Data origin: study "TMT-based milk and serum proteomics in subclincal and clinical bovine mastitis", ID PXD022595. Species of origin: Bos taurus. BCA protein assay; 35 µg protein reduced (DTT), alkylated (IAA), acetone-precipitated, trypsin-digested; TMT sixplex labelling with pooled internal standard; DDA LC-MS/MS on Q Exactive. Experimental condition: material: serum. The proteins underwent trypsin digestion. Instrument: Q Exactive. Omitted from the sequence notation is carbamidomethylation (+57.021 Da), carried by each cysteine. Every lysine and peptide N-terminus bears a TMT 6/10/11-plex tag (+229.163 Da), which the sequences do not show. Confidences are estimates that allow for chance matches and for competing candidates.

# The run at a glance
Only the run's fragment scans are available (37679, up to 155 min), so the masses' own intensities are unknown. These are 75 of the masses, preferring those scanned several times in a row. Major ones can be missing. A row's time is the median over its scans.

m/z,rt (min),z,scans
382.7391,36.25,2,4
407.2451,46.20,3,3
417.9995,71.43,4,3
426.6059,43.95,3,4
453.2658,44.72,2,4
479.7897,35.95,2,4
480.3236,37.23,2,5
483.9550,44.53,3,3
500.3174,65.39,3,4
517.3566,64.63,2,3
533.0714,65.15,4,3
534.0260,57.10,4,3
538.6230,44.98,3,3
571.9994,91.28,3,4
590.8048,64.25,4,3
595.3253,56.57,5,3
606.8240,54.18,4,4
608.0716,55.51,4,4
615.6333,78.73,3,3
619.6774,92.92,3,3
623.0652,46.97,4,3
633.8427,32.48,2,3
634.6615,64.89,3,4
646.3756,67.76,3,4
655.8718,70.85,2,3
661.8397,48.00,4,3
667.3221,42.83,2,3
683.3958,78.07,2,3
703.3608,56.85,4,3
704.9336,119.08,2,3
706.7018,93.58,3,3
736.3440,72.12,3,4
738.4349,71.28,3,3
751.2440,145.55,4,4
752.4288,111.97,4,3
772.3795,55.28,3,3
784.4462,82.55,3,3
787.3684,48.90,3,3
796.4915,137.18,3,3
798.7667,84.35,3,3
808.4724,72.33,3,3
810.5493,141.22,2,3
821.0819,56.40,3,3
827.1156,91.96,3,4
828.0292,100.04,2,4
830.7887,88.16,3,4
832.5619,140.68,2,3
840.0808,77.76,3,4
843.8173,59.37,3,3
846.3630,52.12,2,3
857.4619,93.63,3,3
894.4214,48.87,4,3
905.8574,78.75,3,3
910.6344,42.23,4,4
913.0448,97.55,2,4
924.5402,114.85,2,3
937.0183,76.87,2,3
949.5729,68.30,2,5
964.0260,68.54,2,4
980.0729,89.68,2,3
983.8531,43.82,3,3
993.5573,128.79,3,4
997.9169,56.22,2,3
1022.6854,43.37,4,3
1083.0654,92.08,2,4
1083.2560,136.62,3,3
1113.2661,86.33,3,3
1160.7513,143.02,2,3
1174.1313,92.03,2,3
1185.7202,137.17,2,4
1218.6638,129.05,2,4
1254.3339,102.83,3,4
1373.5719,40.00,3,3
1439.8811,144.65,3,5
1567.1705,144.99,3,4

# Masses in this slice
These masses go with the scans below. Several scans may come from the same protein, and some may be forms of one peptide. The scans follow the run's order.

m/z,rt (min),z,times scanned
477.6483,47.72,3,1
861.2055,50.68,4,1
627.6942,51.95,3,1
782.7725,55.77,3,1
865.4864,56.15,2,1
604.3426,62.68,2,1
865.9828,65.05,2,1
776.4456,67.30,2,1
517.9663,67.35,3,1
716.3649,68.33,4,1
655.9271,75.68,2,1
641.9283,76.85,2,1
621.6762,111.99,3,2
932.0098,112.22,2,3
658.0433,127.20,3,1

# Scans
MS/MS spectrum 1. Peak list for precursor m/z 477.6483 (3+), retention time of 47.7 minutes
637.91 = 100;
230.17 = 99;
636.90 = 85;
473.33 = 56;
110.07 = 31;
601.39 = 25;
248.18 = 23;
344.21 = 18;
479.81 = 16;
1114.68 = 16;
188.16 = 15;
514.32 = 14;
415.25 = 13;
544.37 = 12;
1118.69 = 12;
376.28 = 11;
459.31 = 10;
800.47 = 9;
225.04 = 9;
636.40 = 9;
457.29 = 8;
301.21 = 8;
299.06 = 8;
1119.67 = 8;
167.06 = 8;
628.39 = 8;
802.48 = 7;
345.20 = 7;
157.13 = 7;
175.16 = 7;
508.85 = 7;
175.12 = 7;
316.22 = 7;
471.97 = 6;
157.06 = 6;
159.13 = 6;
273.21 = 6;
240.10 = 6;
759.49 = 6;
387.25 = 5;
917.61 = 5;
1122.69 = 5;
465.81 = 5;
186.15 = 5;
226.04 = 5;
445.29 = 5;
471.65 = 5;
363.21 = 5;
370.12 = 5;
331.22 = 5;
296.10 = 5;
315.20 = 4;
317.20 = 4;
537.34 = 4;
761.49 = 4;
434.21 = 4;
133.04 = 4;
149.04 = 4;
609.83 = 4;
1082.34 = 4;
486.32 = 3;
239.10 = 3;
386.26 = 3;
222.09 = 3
Call: NAVSKPK (99%)
Source protein: Ig mu chain C region (A0A3Q1M032)
Matched peaks:
230.17  tag ion
316.22  a1
344.21  b1
376.28  y1
387.25  a2
415.25  b2
459.31  y4^2+
471.65  precursor-H2O^3+
471.97  precursor-NH3^3+
473.33  y2
479.81  b5^2+
486.32  a3
508.85  y5^2+
514.32  b3
544.37  y6^2+

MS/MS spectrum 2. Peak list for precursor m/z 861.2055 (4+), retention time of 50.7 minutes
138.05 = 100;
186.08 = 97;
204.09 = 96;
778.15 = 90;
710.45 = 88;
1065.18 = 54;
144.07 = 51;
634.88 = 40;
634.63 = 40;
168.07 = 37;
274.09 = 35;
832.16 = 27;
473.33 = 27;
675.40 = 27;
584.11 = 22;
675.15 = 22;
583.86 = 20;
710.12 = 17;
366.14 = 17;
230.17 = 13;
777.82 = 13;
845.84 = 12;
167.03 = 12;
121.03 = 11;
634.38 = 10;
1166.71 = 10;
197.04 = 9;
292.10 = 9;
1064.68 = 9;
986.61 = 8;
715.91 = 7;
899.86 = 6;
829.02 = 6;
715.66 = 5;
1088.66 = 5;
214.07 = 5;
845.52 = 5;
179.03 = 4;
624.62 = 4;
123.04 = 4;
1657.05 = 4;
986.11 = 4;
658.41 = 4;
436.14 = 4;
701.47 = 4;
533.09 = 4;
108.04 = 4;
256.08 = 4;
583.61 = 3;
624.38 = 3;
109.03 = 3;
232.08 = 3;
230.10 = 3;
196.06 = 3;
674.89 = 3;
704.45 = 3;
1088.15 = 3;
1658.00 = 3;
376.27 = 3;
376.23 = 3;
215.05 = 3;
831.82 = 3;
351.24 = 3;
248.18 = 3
Call: NKPEKTTAVPK plus O-linked sugar of composition HexNAc2Hex2NeuAc2 (+1312.455 Da), site not determined (90%)
Source protein: Proteoglycan 4 (PRG4, G3MYM8)
Matched peaks:
138.05  HexNAc fragment oxonium
144.07  HexNAc fragment oxonium
168.07  HexNAc-2H2O oxonium
186.08  HexNAc-H2O oxonium
204.09  HexNAc oxonium
230.17  tag ion
274.09  NeuAc-H2O oxonium
292.10  NeuAc oxonium
351.24  b2^2+
366.14  HexHexNAc oxonium
376.27  y1
473.33  y2
533.09  Y0^4+
583.86  Y1^4+
584.11  Y1^4+ M+1
701.47  b2
710.45  Y0^3+
778.15  Y1^3+
829.02  b9^2+
845.52  y6
1065.18  Y0^2+
1166.71  Y1^2+
1657.05  b9

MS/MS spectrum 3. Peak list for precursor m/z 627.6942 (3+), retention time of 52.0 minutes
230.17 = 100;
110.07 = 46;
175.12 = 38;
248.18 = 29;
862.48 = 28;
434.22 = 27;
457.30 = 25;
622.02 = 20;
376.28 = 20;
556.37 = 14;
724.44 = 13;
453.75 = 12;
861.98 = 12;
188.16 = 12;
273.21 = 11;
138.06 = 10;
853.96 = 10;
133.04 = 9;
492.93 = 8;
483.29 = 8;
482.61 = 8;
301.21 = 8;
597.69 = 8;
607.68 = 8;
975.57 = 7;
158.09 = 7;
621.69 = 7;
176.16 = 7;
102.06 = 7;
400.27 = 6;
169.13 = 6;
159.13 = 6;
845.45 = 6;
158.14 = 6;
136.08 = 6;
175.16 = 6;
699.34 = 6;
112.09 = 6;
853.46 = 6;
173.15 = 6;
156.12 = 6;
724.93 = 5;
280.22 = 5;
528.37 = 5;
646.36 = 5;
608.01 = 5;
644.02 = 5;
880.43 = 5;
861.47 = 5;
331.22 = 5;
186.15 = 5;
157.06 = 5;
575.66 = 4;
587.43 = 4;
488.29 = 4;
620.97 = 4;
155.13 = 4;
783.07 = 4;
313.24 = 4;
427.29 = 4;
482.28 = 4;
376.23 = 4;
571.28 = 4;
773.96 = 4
Call: KICDKDVCR (98%)
Source protein: Complement C3 (LOC528040, E1B805)
Matched peaks:
112.09  Imm-R-NH3
133.04  Imm-C(cam)
158.09  y1-NH3
175.12  y1
230.17  tag ion
434.22  y3
453.75  y5^2+
488.29  b4^2+
587.43  b1
621.69  precursor-H2O^3+
622.02  precursor-NH3^3+
724.44  b6^2+
773.96  b7^2+
975.57  b4

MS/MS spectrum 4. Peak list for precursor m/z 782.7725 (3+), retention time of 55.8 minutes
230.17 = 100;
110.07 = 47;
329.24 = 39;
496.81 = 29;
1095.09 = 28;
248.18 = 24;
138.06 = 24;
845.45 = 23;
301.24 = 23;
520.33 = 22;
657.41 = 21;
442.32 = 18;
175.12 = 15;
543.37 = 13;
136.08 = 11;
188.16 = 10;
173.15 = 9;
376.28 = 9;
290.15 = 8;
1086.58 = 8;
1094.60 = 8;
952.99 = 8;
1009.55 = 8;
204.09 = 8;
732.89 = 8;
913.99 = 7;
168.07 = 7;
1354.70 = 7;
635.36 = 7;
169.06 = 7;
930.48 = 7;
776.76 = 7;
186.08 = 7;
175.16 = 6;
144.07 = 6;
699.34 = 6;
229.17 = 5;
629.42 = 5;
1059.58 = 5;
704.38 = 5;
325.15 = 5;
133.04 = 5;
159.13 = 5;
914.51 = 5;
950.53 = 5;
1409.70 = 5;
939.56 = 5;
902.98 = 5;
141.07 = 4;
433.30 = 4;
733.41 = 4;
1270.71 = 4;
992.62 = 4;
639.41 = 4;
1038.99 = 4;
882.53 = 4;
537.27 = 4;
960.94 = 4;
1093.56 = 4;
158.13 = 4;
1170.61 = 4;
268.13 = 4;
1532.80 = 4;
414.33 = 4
Call: VITNPQGHYDKDSGK (99%)
Source protein: Complement C1q B chain (C1QB, A0AAA9TM63)
Matched peaks:
110.07  Imm-H
136.08  Imm-Y
230.17  tag ion
301.24  a1
329.24  b1
376.28  y1
414.33  a2
433.30  y2
442.32  b2
496.81  y5^2+
520.33  y3
543.37  b3
629.42  a4
635.36  y4
639.41  b4-H2O
657.41  b4
704.38  y8^2+
732.89  y9^2+
776.76  precursor-H2O^3+
845.45  y11^2+
882.53  b6
913.99  b12^2+
952.99  y13^2+
992.62  y5
1009.55  y14^2+
1059.58  b8-NH3
1270.71  y7
1354.70  b10

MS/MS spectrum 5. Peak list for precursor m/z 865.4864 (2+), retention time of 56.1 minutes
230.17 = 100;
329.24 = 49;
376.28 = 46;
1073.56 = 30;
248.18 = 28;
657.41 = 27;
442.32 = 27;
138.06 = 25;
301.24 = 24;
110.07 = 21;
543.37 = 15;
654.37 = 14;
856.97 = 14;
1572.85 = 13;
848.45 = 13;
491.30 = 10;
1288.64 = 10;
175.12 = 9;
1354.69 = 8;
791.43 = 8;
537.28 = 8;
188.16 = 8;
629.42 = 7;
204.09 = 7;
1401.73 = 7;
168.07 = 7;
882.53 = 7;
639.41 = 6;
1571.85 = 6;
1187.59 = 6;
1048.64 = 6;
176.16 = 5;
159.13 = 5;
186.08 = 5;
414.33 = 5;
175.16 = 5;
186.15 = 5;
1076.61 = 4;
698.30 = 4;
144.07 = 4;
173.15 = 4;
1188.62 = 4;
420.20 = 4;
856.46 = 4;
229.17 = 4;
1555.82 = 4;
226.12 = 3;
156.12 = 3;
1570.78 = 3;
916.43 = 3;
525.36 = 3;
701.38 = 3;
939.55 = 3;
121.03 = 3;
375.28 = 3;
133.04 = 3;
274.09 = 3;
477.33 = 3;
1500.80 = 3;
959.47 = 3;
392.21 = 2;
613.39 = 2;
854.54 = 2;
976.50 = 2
Against scan 4, the neutral mass is about 616.34 Da lighter. The peaks in common include scan 4's b1, b2, b3, b4, b6, b10 and y1. Shifted by that mass, divided by the ion's charge: scan 4's y7 to 654.37 (y3 here), y11^2+ to 537.28 (y7^2+ here), y14^2+ to 701.38 (y10^2+ here).
Call: VITNPQGHYDK (99%)
Source protein: Complement C1q B chain (C1QB, A0AAA9TM63)
Matched peaks:
110.07  Imm-H
226.12  internal PQ
230.17  tag ion
301.24  a1
329.24  b1
376.28  y1
414.33  a2
420.20  internal PQGH
442.32  b2
491.30  y2
525.36  b3-H2O
537.28  y7^2+
543.37  b3
629.42  a4
639.41  b4-H2O
654.37  y3
657.41  b4
701.38  y10^2+
791.43  y4
848.45  y5
856.97  precursor-NH3^2+
882.53  b6
939.55  b7
959.47  y6-NH3
976.50  y6
1073.56  y7
1076.61  b8
1187.59  y8
1288.64  y9
1354.69  b10
1401.73  y10

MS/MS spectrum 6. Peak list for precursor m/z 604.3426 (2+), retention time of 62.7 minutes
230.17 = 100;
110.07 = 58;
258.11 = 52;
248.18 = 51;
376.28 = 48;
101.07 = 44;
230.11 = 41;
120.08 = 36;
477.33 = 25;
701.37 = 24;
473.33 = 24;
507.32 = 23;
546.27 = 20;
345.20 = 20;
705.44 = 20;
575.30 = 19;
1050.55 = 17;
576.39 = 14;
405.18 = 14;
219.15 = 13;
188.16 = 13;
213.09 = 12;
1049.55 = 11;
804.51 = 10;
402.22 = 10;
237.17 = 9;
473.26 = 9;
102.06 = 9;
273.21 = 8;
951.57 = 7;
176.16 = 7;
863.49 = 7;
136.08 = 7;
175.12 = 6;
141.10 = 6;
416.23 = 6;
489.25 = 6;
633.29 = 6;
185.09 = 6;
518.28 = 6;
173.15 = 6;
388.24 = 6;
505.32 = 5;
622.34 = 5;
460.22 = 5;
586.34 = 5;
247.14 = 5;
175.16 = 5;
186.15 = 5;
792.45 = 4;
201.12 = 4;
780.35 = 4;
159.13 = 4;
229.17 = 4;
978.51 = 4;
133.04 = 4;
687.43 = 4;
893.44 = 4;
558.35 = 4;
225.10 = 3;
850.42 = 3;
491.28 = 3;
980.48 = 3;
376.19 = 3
Call: DAGLDMK (99%)
Source protein: Complement C3 (LOC528040, E1B805)
Matched peaks:
230.17  tag ion
345.20  b1
376.28  y1
388.24  a2
416.23  b2
473.26  b3
507.32  y2
586.34  b4
622.34  y3
701.37  b5
792.45  y5
863.49  y6

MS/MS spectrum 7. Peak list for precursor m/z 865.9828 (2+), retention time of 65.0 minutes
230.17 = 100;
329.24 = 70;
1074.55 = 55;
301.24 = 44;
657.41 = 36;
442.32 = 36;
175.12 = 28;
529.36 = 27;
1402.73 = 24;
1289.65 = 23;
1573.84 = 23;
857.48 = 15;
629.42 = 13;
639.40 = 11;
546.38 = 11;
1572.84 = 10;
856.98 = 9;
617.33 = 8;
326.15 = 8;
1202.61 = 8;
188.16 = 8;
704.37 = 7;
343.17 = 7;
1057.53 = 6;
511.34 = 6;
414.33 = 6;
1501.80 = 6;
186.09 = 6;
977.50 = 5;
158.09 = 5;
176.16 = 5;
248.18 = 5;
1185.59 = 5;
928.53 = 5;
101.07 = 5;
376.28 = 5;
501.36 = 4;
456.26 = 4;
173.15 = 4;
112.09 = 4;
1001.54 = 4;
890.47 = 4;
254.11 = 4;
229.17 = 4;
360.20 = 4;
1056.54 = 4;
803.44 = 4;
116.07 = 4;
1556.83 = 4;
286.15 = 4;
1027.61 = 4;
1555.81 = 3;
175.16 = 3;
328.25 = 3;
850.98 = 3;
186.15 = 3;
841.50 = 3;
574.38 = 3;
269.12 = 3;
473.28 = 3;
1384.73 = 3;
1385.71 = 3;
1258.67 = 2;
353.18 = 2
Against scan 5, the neutral mass is about 0.99 Da heavier. Recurring here: scan 5's b1, b2, b4 and y1. Moved by the same mass: that scan's y6 to 977.50, y7 to 1074.55, y9 to 1289.65, y10 to 1402.73.
Call: VITNPQ(deam)GHYDK (85%)
Source protein: Complement C1q B chain (C1QB, A0AAA9TM63)
Matched peaks:
230.17  tag ion
301.24  a1
329.24  b1
376.28  y1
414.33  a2
442.32  b2
629.42  a4
639.40  b4-H2O
657.41  b4
856.98  precursor-H2O^2+
857.48  precursor-NH3^2+
977.50  y6
1056.54  y7-H2O
1057.53  y7-NH3
1074.55  y7
1289.65  y9
1384.73  y10-H2O
1385.71  y10-NH3
1402.73  y10

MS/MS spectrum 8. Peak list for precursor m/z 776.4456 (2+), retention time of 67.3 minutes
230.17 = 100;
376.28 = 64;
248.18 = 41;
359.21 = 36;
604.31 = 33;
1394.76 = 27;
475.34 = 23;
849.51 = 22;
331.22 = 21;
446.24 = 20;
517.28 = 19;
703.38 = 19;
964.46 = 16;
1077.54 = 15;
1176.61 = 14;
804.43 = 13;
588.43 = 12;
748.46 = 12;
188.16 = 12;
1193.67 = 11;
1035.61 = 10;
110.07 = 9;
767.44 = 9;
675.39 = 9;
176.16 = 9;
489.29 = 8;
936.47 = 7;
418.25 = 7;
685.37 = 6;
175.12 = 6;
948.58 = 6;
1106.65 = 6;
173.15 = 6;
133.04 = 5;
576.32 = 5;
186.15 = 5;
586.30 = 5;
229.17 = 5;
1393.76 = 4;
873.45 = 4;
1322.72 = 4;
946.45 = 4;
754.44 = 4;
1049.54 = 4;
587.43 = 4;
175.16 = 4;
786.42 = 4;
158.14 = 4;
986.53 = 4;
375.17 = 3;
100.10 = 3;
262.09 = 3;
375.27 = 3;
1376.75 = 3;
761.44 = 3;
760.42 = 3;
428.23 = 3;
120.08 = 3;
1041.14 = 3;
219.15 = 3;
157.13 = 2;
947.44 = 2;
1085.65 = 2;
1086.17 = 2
Call: ESASVTCLVK (99%)
Source protein: Ig mu chain C region (A0A3Q1M032)
Matched peaks:
133.04  Imm-C(cam)
230.17  tag ion
262.09  internal TC
331.22  a1
359.21  b1
375.17  internal TCL
376.28  y1
418.25  a2
428.23  b2-H2O
446.24  b2
475.34  y2
489.29  a3
517.28  b3
576.32  a4
586.30  b4-H2O
588.43  y3
604.31  b4
675.39  a5
685.37  b5-H2O
703.38  b5
748.46  y4
767.44  precursor-H2O^2+
786.42  b6-H2O
804.43  b6
849.51  y5
936.47  a7
946.45  b7-H2O
948.58  y6
964.46  b7
1035.61  y7
1049.54  a8
1077.54  b8
1106.65  y8
1176.61  b9
1193.67  y9

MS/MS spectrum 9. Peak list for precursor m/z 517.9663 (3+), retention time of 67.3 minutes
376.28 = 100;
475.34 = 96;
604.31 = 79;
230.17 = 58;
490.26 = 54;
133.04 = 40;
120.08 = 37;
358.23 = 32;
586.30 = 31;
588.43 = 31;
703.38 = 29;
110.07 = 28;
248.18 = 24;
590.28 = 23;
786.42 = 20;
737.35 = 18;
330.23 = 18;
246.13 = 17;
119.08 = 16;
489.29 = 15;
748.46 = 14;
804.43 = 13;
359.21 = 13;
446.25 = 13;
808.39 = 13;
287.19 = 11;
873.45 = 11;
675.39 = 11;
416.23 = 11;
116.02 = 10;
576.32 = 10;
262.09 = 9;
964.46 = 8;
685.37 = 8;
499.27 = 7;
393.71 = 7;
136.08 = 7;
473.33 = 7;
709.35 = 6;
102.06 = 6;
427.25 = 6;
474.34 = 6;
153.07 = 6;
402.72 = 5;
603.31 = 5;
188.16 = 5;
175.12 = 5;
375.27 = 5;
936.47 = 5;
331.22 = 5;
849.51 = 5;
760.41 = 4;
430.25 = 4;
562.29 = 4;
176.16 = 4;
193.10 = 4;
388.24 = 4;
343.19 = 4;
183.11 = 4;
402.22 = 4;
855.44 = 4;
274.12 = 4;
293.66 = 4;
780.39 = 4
The same neutral mass as scan 8, in a different charge state and at about the same time. Recurring here: scan 8's b5, b6, b7, y1, y2, y3, y4 and y5.
Call: ESASVTCLVK (99%)
Source protein: Ig mu chain C region (A0A3Q1M032)
Matched peaks:
102.06  Imm-E
133.04  Imm-C(cam)
230.17  tag ion
246.13  internal CL-CO
262.09  internal TC
274.12  internal CL
331.22  a1
359.21  b1
376.28  y1
446.25  b2
475.34  y2
489.29  a3
499.27  b3-H2O
576.32  a4
586.30  b4-H2O
588.43  y3
604.31  b4
675.39  a5
685.37  b5-H2O
703.38  b5
748.46  y4
786.42  b6-H2O
804.43  b6
849.51  y5
936.47  a7
964.46  b7

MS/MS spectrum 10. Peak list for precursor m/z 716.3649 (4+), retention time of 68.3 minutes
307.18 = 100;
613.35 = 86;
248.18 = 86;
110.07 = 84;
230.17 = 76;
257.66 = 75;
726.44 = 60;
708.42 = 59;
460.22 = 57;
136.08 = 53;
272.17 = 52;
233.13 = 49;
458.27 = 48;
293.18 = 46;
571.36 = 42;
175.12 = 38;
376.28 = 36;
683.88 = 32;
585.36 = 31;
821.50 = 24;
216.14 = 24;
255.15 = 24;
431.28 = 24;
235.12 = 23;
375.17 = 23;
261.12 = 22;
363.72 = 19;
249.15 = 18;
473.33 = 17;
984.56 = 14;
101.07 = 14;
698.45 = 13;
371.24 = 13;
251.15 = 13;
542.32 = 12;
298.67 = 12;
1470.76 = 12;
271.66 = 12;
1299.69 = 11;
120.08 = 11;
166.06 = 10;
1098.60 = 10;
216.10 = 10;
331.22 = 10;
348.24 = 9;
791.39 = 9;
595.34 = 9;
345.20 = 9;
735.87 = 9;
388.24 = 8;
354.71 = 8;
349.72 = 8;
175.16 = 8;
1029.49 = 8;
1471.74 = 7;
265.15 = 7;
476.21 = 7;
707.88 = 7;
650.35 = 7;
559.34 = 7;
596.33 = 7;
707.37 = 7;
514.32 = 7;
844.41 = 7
Call: not identified

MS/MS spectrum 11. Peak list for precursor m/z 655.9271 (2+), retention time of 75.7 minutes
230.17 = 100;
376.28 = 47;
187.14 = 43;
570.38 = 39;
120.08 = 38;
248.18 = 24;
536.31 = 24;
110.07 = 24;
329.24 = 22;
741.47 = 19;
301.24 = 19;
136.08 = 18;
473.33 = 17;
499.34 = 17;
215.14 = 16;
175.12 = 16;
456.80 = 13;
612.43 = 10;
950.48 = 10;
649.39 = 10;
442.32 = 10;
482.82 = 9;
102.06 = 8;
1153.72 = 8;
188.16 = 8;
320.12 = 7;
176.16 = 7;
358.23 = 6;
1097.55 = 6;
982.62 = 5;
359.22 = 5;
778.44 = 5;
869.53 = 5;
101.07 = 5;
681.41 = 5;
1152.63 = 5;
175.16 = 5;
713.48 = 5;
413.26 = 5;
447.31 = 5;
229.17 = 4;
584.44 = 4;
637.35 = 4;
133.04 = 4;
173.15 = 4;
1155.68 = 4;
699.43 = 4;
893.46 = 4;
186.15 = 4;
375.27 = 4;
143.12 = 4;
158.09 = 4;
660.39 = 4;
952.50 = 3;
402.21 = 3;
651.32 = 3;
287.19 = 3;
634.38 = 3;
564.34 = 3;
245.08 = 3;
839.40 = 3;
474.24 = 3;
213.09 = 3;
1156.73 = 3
Call: VLGIEPPK (99%)
Source protein: Complement C1s subcomponent (C1S, Q0VCX1)
Matched peaks:
102.06  Imm-E
230.17  tag ion
301.24  a1
329.24  b1
376.28  y1
442.32  b2
473.33  y2
499.34  b3
570.38  y3
584.44  a4
612.43  b4
681.41  y4-H2O
699.43  y4
713.48  a5
741.47  b5
869.53  y6
982.62  y7

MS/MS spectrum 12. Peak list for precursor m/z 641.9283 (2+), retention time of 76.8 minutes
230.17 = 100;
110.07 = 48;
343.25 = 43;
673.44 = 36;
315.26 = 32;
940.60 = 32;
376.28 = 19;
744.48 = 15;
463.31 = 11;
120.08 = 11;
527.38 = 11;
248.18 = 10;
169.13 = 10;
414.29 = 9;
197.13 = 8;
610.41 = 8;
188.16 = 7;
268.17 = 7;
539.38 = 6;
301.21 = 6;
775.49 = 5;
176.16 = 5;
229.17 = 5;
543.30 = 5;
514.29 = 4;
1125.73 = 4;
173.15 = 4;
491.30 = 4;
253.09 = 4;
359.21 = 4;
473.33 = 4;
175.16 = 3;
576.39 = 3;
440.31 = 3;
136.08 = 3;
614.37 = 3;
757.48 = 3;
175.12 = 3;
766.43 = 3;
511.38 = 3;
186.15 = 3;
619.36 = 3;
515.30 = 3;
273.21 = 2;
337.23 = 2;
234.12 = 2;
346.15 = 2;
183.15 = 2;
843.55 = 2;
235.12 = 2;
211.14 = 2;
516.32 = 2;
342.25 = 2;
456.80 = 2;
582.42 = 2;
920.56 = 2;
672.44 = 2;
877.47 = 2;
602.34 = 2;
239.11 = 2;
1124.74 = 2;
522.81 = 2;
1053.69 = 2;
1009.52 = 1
Call: LPVAPLSK (99%)
Source protein: Complement C1s subcomponent (C1S, Q0VCX1)
Matched peaks:
230.17  tag ion
268.17  internal PVA
315.26  a1
337.23  y4^2+
343.25  b1
376.28  y1
440.31  b2
463.31  y2
511.38  a3
539.38  b3
576.39  y3
582.42  a4
610.41  b4
673.44  y4
744.48  y5
843.55  y6
940.60  y7
Likely also present: ALLFTHDQFQDK (3+, m/z 641.02): b2 414.29, y2 491.30, b3 527.38, y3 619.36, y4 766.43, b5 775.49, y6 1009.52

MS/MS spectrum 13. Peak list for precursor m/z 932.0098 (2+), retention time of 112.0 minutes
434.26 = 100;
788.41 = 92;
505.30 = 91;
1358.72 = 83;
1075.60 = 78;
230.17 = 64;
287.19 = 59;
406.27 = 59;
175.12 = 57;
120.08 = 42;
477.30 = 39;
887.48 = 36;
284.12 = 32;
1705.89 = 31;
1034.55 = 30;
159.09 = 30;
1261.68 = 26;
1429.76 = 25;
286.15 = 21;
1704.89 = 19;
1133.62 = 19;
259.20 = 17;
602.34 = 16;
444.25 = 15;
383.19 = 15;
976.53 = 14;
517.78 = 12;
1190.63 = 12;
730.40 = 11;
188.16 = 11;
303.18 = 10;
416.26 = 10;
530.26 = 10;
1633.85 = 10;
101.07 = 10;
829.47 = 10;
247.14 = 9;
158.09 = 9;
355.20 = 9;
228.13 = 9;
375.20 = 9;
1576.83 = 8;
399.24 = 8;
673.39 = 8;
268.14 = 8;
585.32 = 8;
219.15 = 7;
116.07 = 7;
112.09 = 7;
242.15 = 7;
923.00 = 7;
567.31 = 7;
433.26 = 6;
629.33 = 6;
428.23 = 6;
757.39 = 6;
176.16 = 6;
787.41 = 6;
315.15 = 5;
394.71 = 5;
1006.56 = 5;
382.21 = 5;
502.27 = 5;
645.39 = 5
Call: GFAPADVFVQWLQR (99%)
Source protein: Ig mu chain C region (A0A3Q1M032)
Matched peaks:
101.07  Imm-Q
112.09  Imm-R-NH3
120.08  Imm-F
158.09  y1-NH3
159.09  Imm-W
175.12  y1
219.15  internal VF-CO
228.13  internal VQ
230.17  tag ion
242.15  internal LQ
247.14  internal VF
259.20  a1
284.12  internal PAD
286.15  y2-NH3
287.19  b1
303.18  y2
315.15  internal QW
375.20  internal FVQ
383.19  internal PADV
399.24  y3-NH3
406.27  a2
416.26  y3
428.23  internal QWL
434.26  b2
477.30  a3
505.30  b3
530.26  internal PADVF
585.32  y4-NH3
602.34  b4
629.33  internal PADVFV
645.39  a5
673.39  b5
730.40  y5
788.41  b6
829.47  y6
887.48  b7
923.00  precursor-H2O^2+
976.53  y7
1006.56  a8
1034.55  b8
1075.60  y8
1133.62  b9
1190.63  y9
1261.68  b10
1358.72  y11
1429.76  y12
1576.83  y13

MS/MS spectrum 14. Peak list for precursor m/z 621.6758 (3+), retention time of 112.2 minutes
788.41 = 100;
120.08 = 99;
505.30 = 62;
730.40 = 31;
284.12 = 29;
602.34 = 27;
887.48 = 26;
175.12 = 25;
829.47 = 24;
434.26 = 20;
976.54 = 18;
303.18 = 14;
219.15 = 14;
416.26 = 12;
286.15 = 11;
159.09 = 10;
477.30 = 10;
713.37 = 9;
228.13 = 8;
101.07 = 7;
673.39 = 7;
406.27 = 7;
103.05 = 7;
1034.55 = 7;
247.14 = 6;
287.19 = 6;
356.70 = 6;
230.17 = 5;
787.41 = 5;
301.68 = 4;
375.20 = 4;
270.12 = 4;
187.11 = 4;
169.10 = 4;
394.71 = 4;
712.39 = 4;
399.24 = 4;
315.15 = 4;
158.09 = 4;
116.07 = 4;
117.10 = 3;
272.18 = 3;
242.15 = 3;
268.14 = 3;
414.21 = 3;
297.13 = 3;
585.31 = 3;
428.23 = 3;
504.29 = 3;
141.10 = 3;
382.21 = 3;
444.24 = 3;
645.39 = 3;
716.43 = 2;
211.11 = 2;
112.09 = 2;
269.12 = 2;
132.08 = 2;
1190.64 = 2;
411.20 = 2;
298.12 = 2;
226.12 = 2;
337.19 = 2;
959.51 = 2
Same neutral mass as scan 13, at another charge and at about the same time. The peaks in common include that scan's b8, y1, y2, y3, y5, y6, y7 and y9.
Call: GFAPADVFVQWLQR (99%)
Source protein: Ig mu chain C region (A0A3Q1M032)
Matched peaks:
101.07  Imm-Q
112.09  Imm-R-NH3
120.08  Imm-F
141.10  internal AP-CO
158.09  y1-NH3
159.09  Imm-W
169.10  internal AP
175.12  y1
219.15  internal VF-CO
228.13  internal VQ
230.17  tag ion
242.15  internal LQ
247.14  internal VF
284.12  internal PAD
286.15  y2-NH3
287.19  b1
303.18  y2
315.15  internal QW
375.20  internal FVQ
399.24  y3-NH3
406.27  a2
414.21  internal VQW
416.26  y3
428.23  internal QWL
434.26  b2
477.30  a3
505.30  b3
585.31  y4-NH3
645.39  a5
673.39  b5
713.37  y5-NH3
730.40  y5
788.41  b6
829.47  y6
887.48  b7
959.51  y7-NH3
976.54  y7
1034.55  b8
1190.64  y9

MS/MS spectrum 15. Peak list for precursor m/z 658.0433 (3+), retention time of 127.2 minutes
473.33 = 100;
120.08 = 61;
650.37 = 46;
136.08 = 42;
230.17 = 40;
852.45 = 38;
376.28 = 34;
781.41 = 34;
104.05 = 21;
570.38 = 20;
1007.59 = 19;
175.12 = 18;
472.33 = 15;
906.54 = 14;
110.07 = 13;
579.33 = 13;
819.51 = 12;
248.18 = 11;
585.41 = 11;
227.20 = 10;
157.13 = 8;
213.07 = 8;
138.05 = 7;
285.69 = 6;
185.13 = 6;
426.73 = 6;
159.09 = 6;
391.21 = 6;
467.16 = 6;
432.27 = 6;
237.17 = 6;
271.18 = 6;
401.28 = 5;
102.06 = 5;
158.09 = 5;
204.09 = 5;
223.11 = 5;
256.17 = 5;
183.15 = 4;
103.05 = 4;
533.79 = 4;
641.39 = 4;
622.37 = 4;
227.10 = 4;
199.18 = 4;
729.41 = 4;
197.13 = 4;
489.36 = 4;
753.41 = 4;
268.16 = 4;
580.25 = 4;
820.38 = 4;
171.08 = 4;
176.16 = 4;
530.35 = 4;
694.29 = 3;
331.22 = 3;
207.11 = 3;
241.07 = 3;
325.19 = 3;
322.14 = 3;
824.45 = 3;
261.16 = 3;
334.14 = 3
Call: TTFAMAITSYALALIR (99%)
Source protein: Complement C3 (LOC528040, E1B805)
Matched peaks:
104.05  Imm-M
120.08  Imm-F
136.08  Imm-Y
157.13  internal AI-CO
158.09  y1-NH3
175.12  y1
185.13  internal AI
230.17  tag ion
256.17  internal ALA
271.18  y2-NH3
322.14  internal SYA
331.22  b1
401.28  y3
432.27  b2
472.33  y4
579.33  b3
585.41  y5
650.37  b4
781.41  b5
819.51  y7
852.45  b6
906.54  y8
1007.59  y9

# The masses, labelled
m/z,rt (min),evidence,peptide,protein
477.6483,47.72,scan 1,NAVSKPK,Ig mu chain C region (A0A3Q1M032)
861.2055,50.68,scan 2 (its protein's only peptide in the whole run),"NKPEKTTAVPK plus O-linked sugar of composition HexNAc2Hex2NeuAc2 (+1312.455 Da), site not determined",PRG4 (rests on one peptide)
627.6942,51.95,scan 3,KICDKDVCR,Complement C3 (E1B805)
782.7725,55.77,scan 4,VITNPQGHYDKDSGK,C1QB
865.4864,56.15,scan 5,VITNPQGHYDK,C1QB
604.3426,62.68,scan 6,DAGLDMK,Complement C3 (E1B805)
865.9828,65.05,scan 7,VITNPQ(deam)GHYDK,C1QB
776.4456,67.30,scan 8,ESASVTCLVK,Ig mu chain C region (A0A3Q1M032)
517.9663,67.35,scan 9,ESASVTCLVK,Ig mu chain C region (A0A3Q1M032)
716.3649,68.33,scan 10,not assigned,-
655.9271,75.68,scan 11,VLGIEPPK,C1S
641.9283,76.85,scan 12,LPVAPLSK,C1S
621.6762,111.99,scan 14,GFAPADVFVQWLQR,Ig mu chain C region (A0A3Q1M032)
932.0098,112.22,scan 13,GFAPADVFVQWLQR,Ig mu chain C region (A0A3Q1M032)
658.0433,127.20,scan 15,TTFAMAITSYALALIR,Complement C3 (E1B805)

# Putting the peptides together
- Scans 1, 8, 9, 13 and 14: 3 peptides of Ig mu chain C region (A0A3Q1M032). These scans cover residues 366-372 and 395-418 of its 503 residues.
- Scans 3, 6 and 15: 3 peptides of Complement C3 (LOC528040, E1B805). These scans cover residues 640-646, 1182-1197 and 1503-1511 of its 1662 residues.
- Scans 4, 5 and 7: 2 peptides of Complement C1q B chain (C1QB, A0AAA9TM63). These scans cover residues 141-155 of its 246 residues.
- Scans 11 and 12: 2 peptides of Complement C1s subcomponent (C1S, Q0VCX1). These scans cover residues 413-420 and 587-594 of its 689 residues.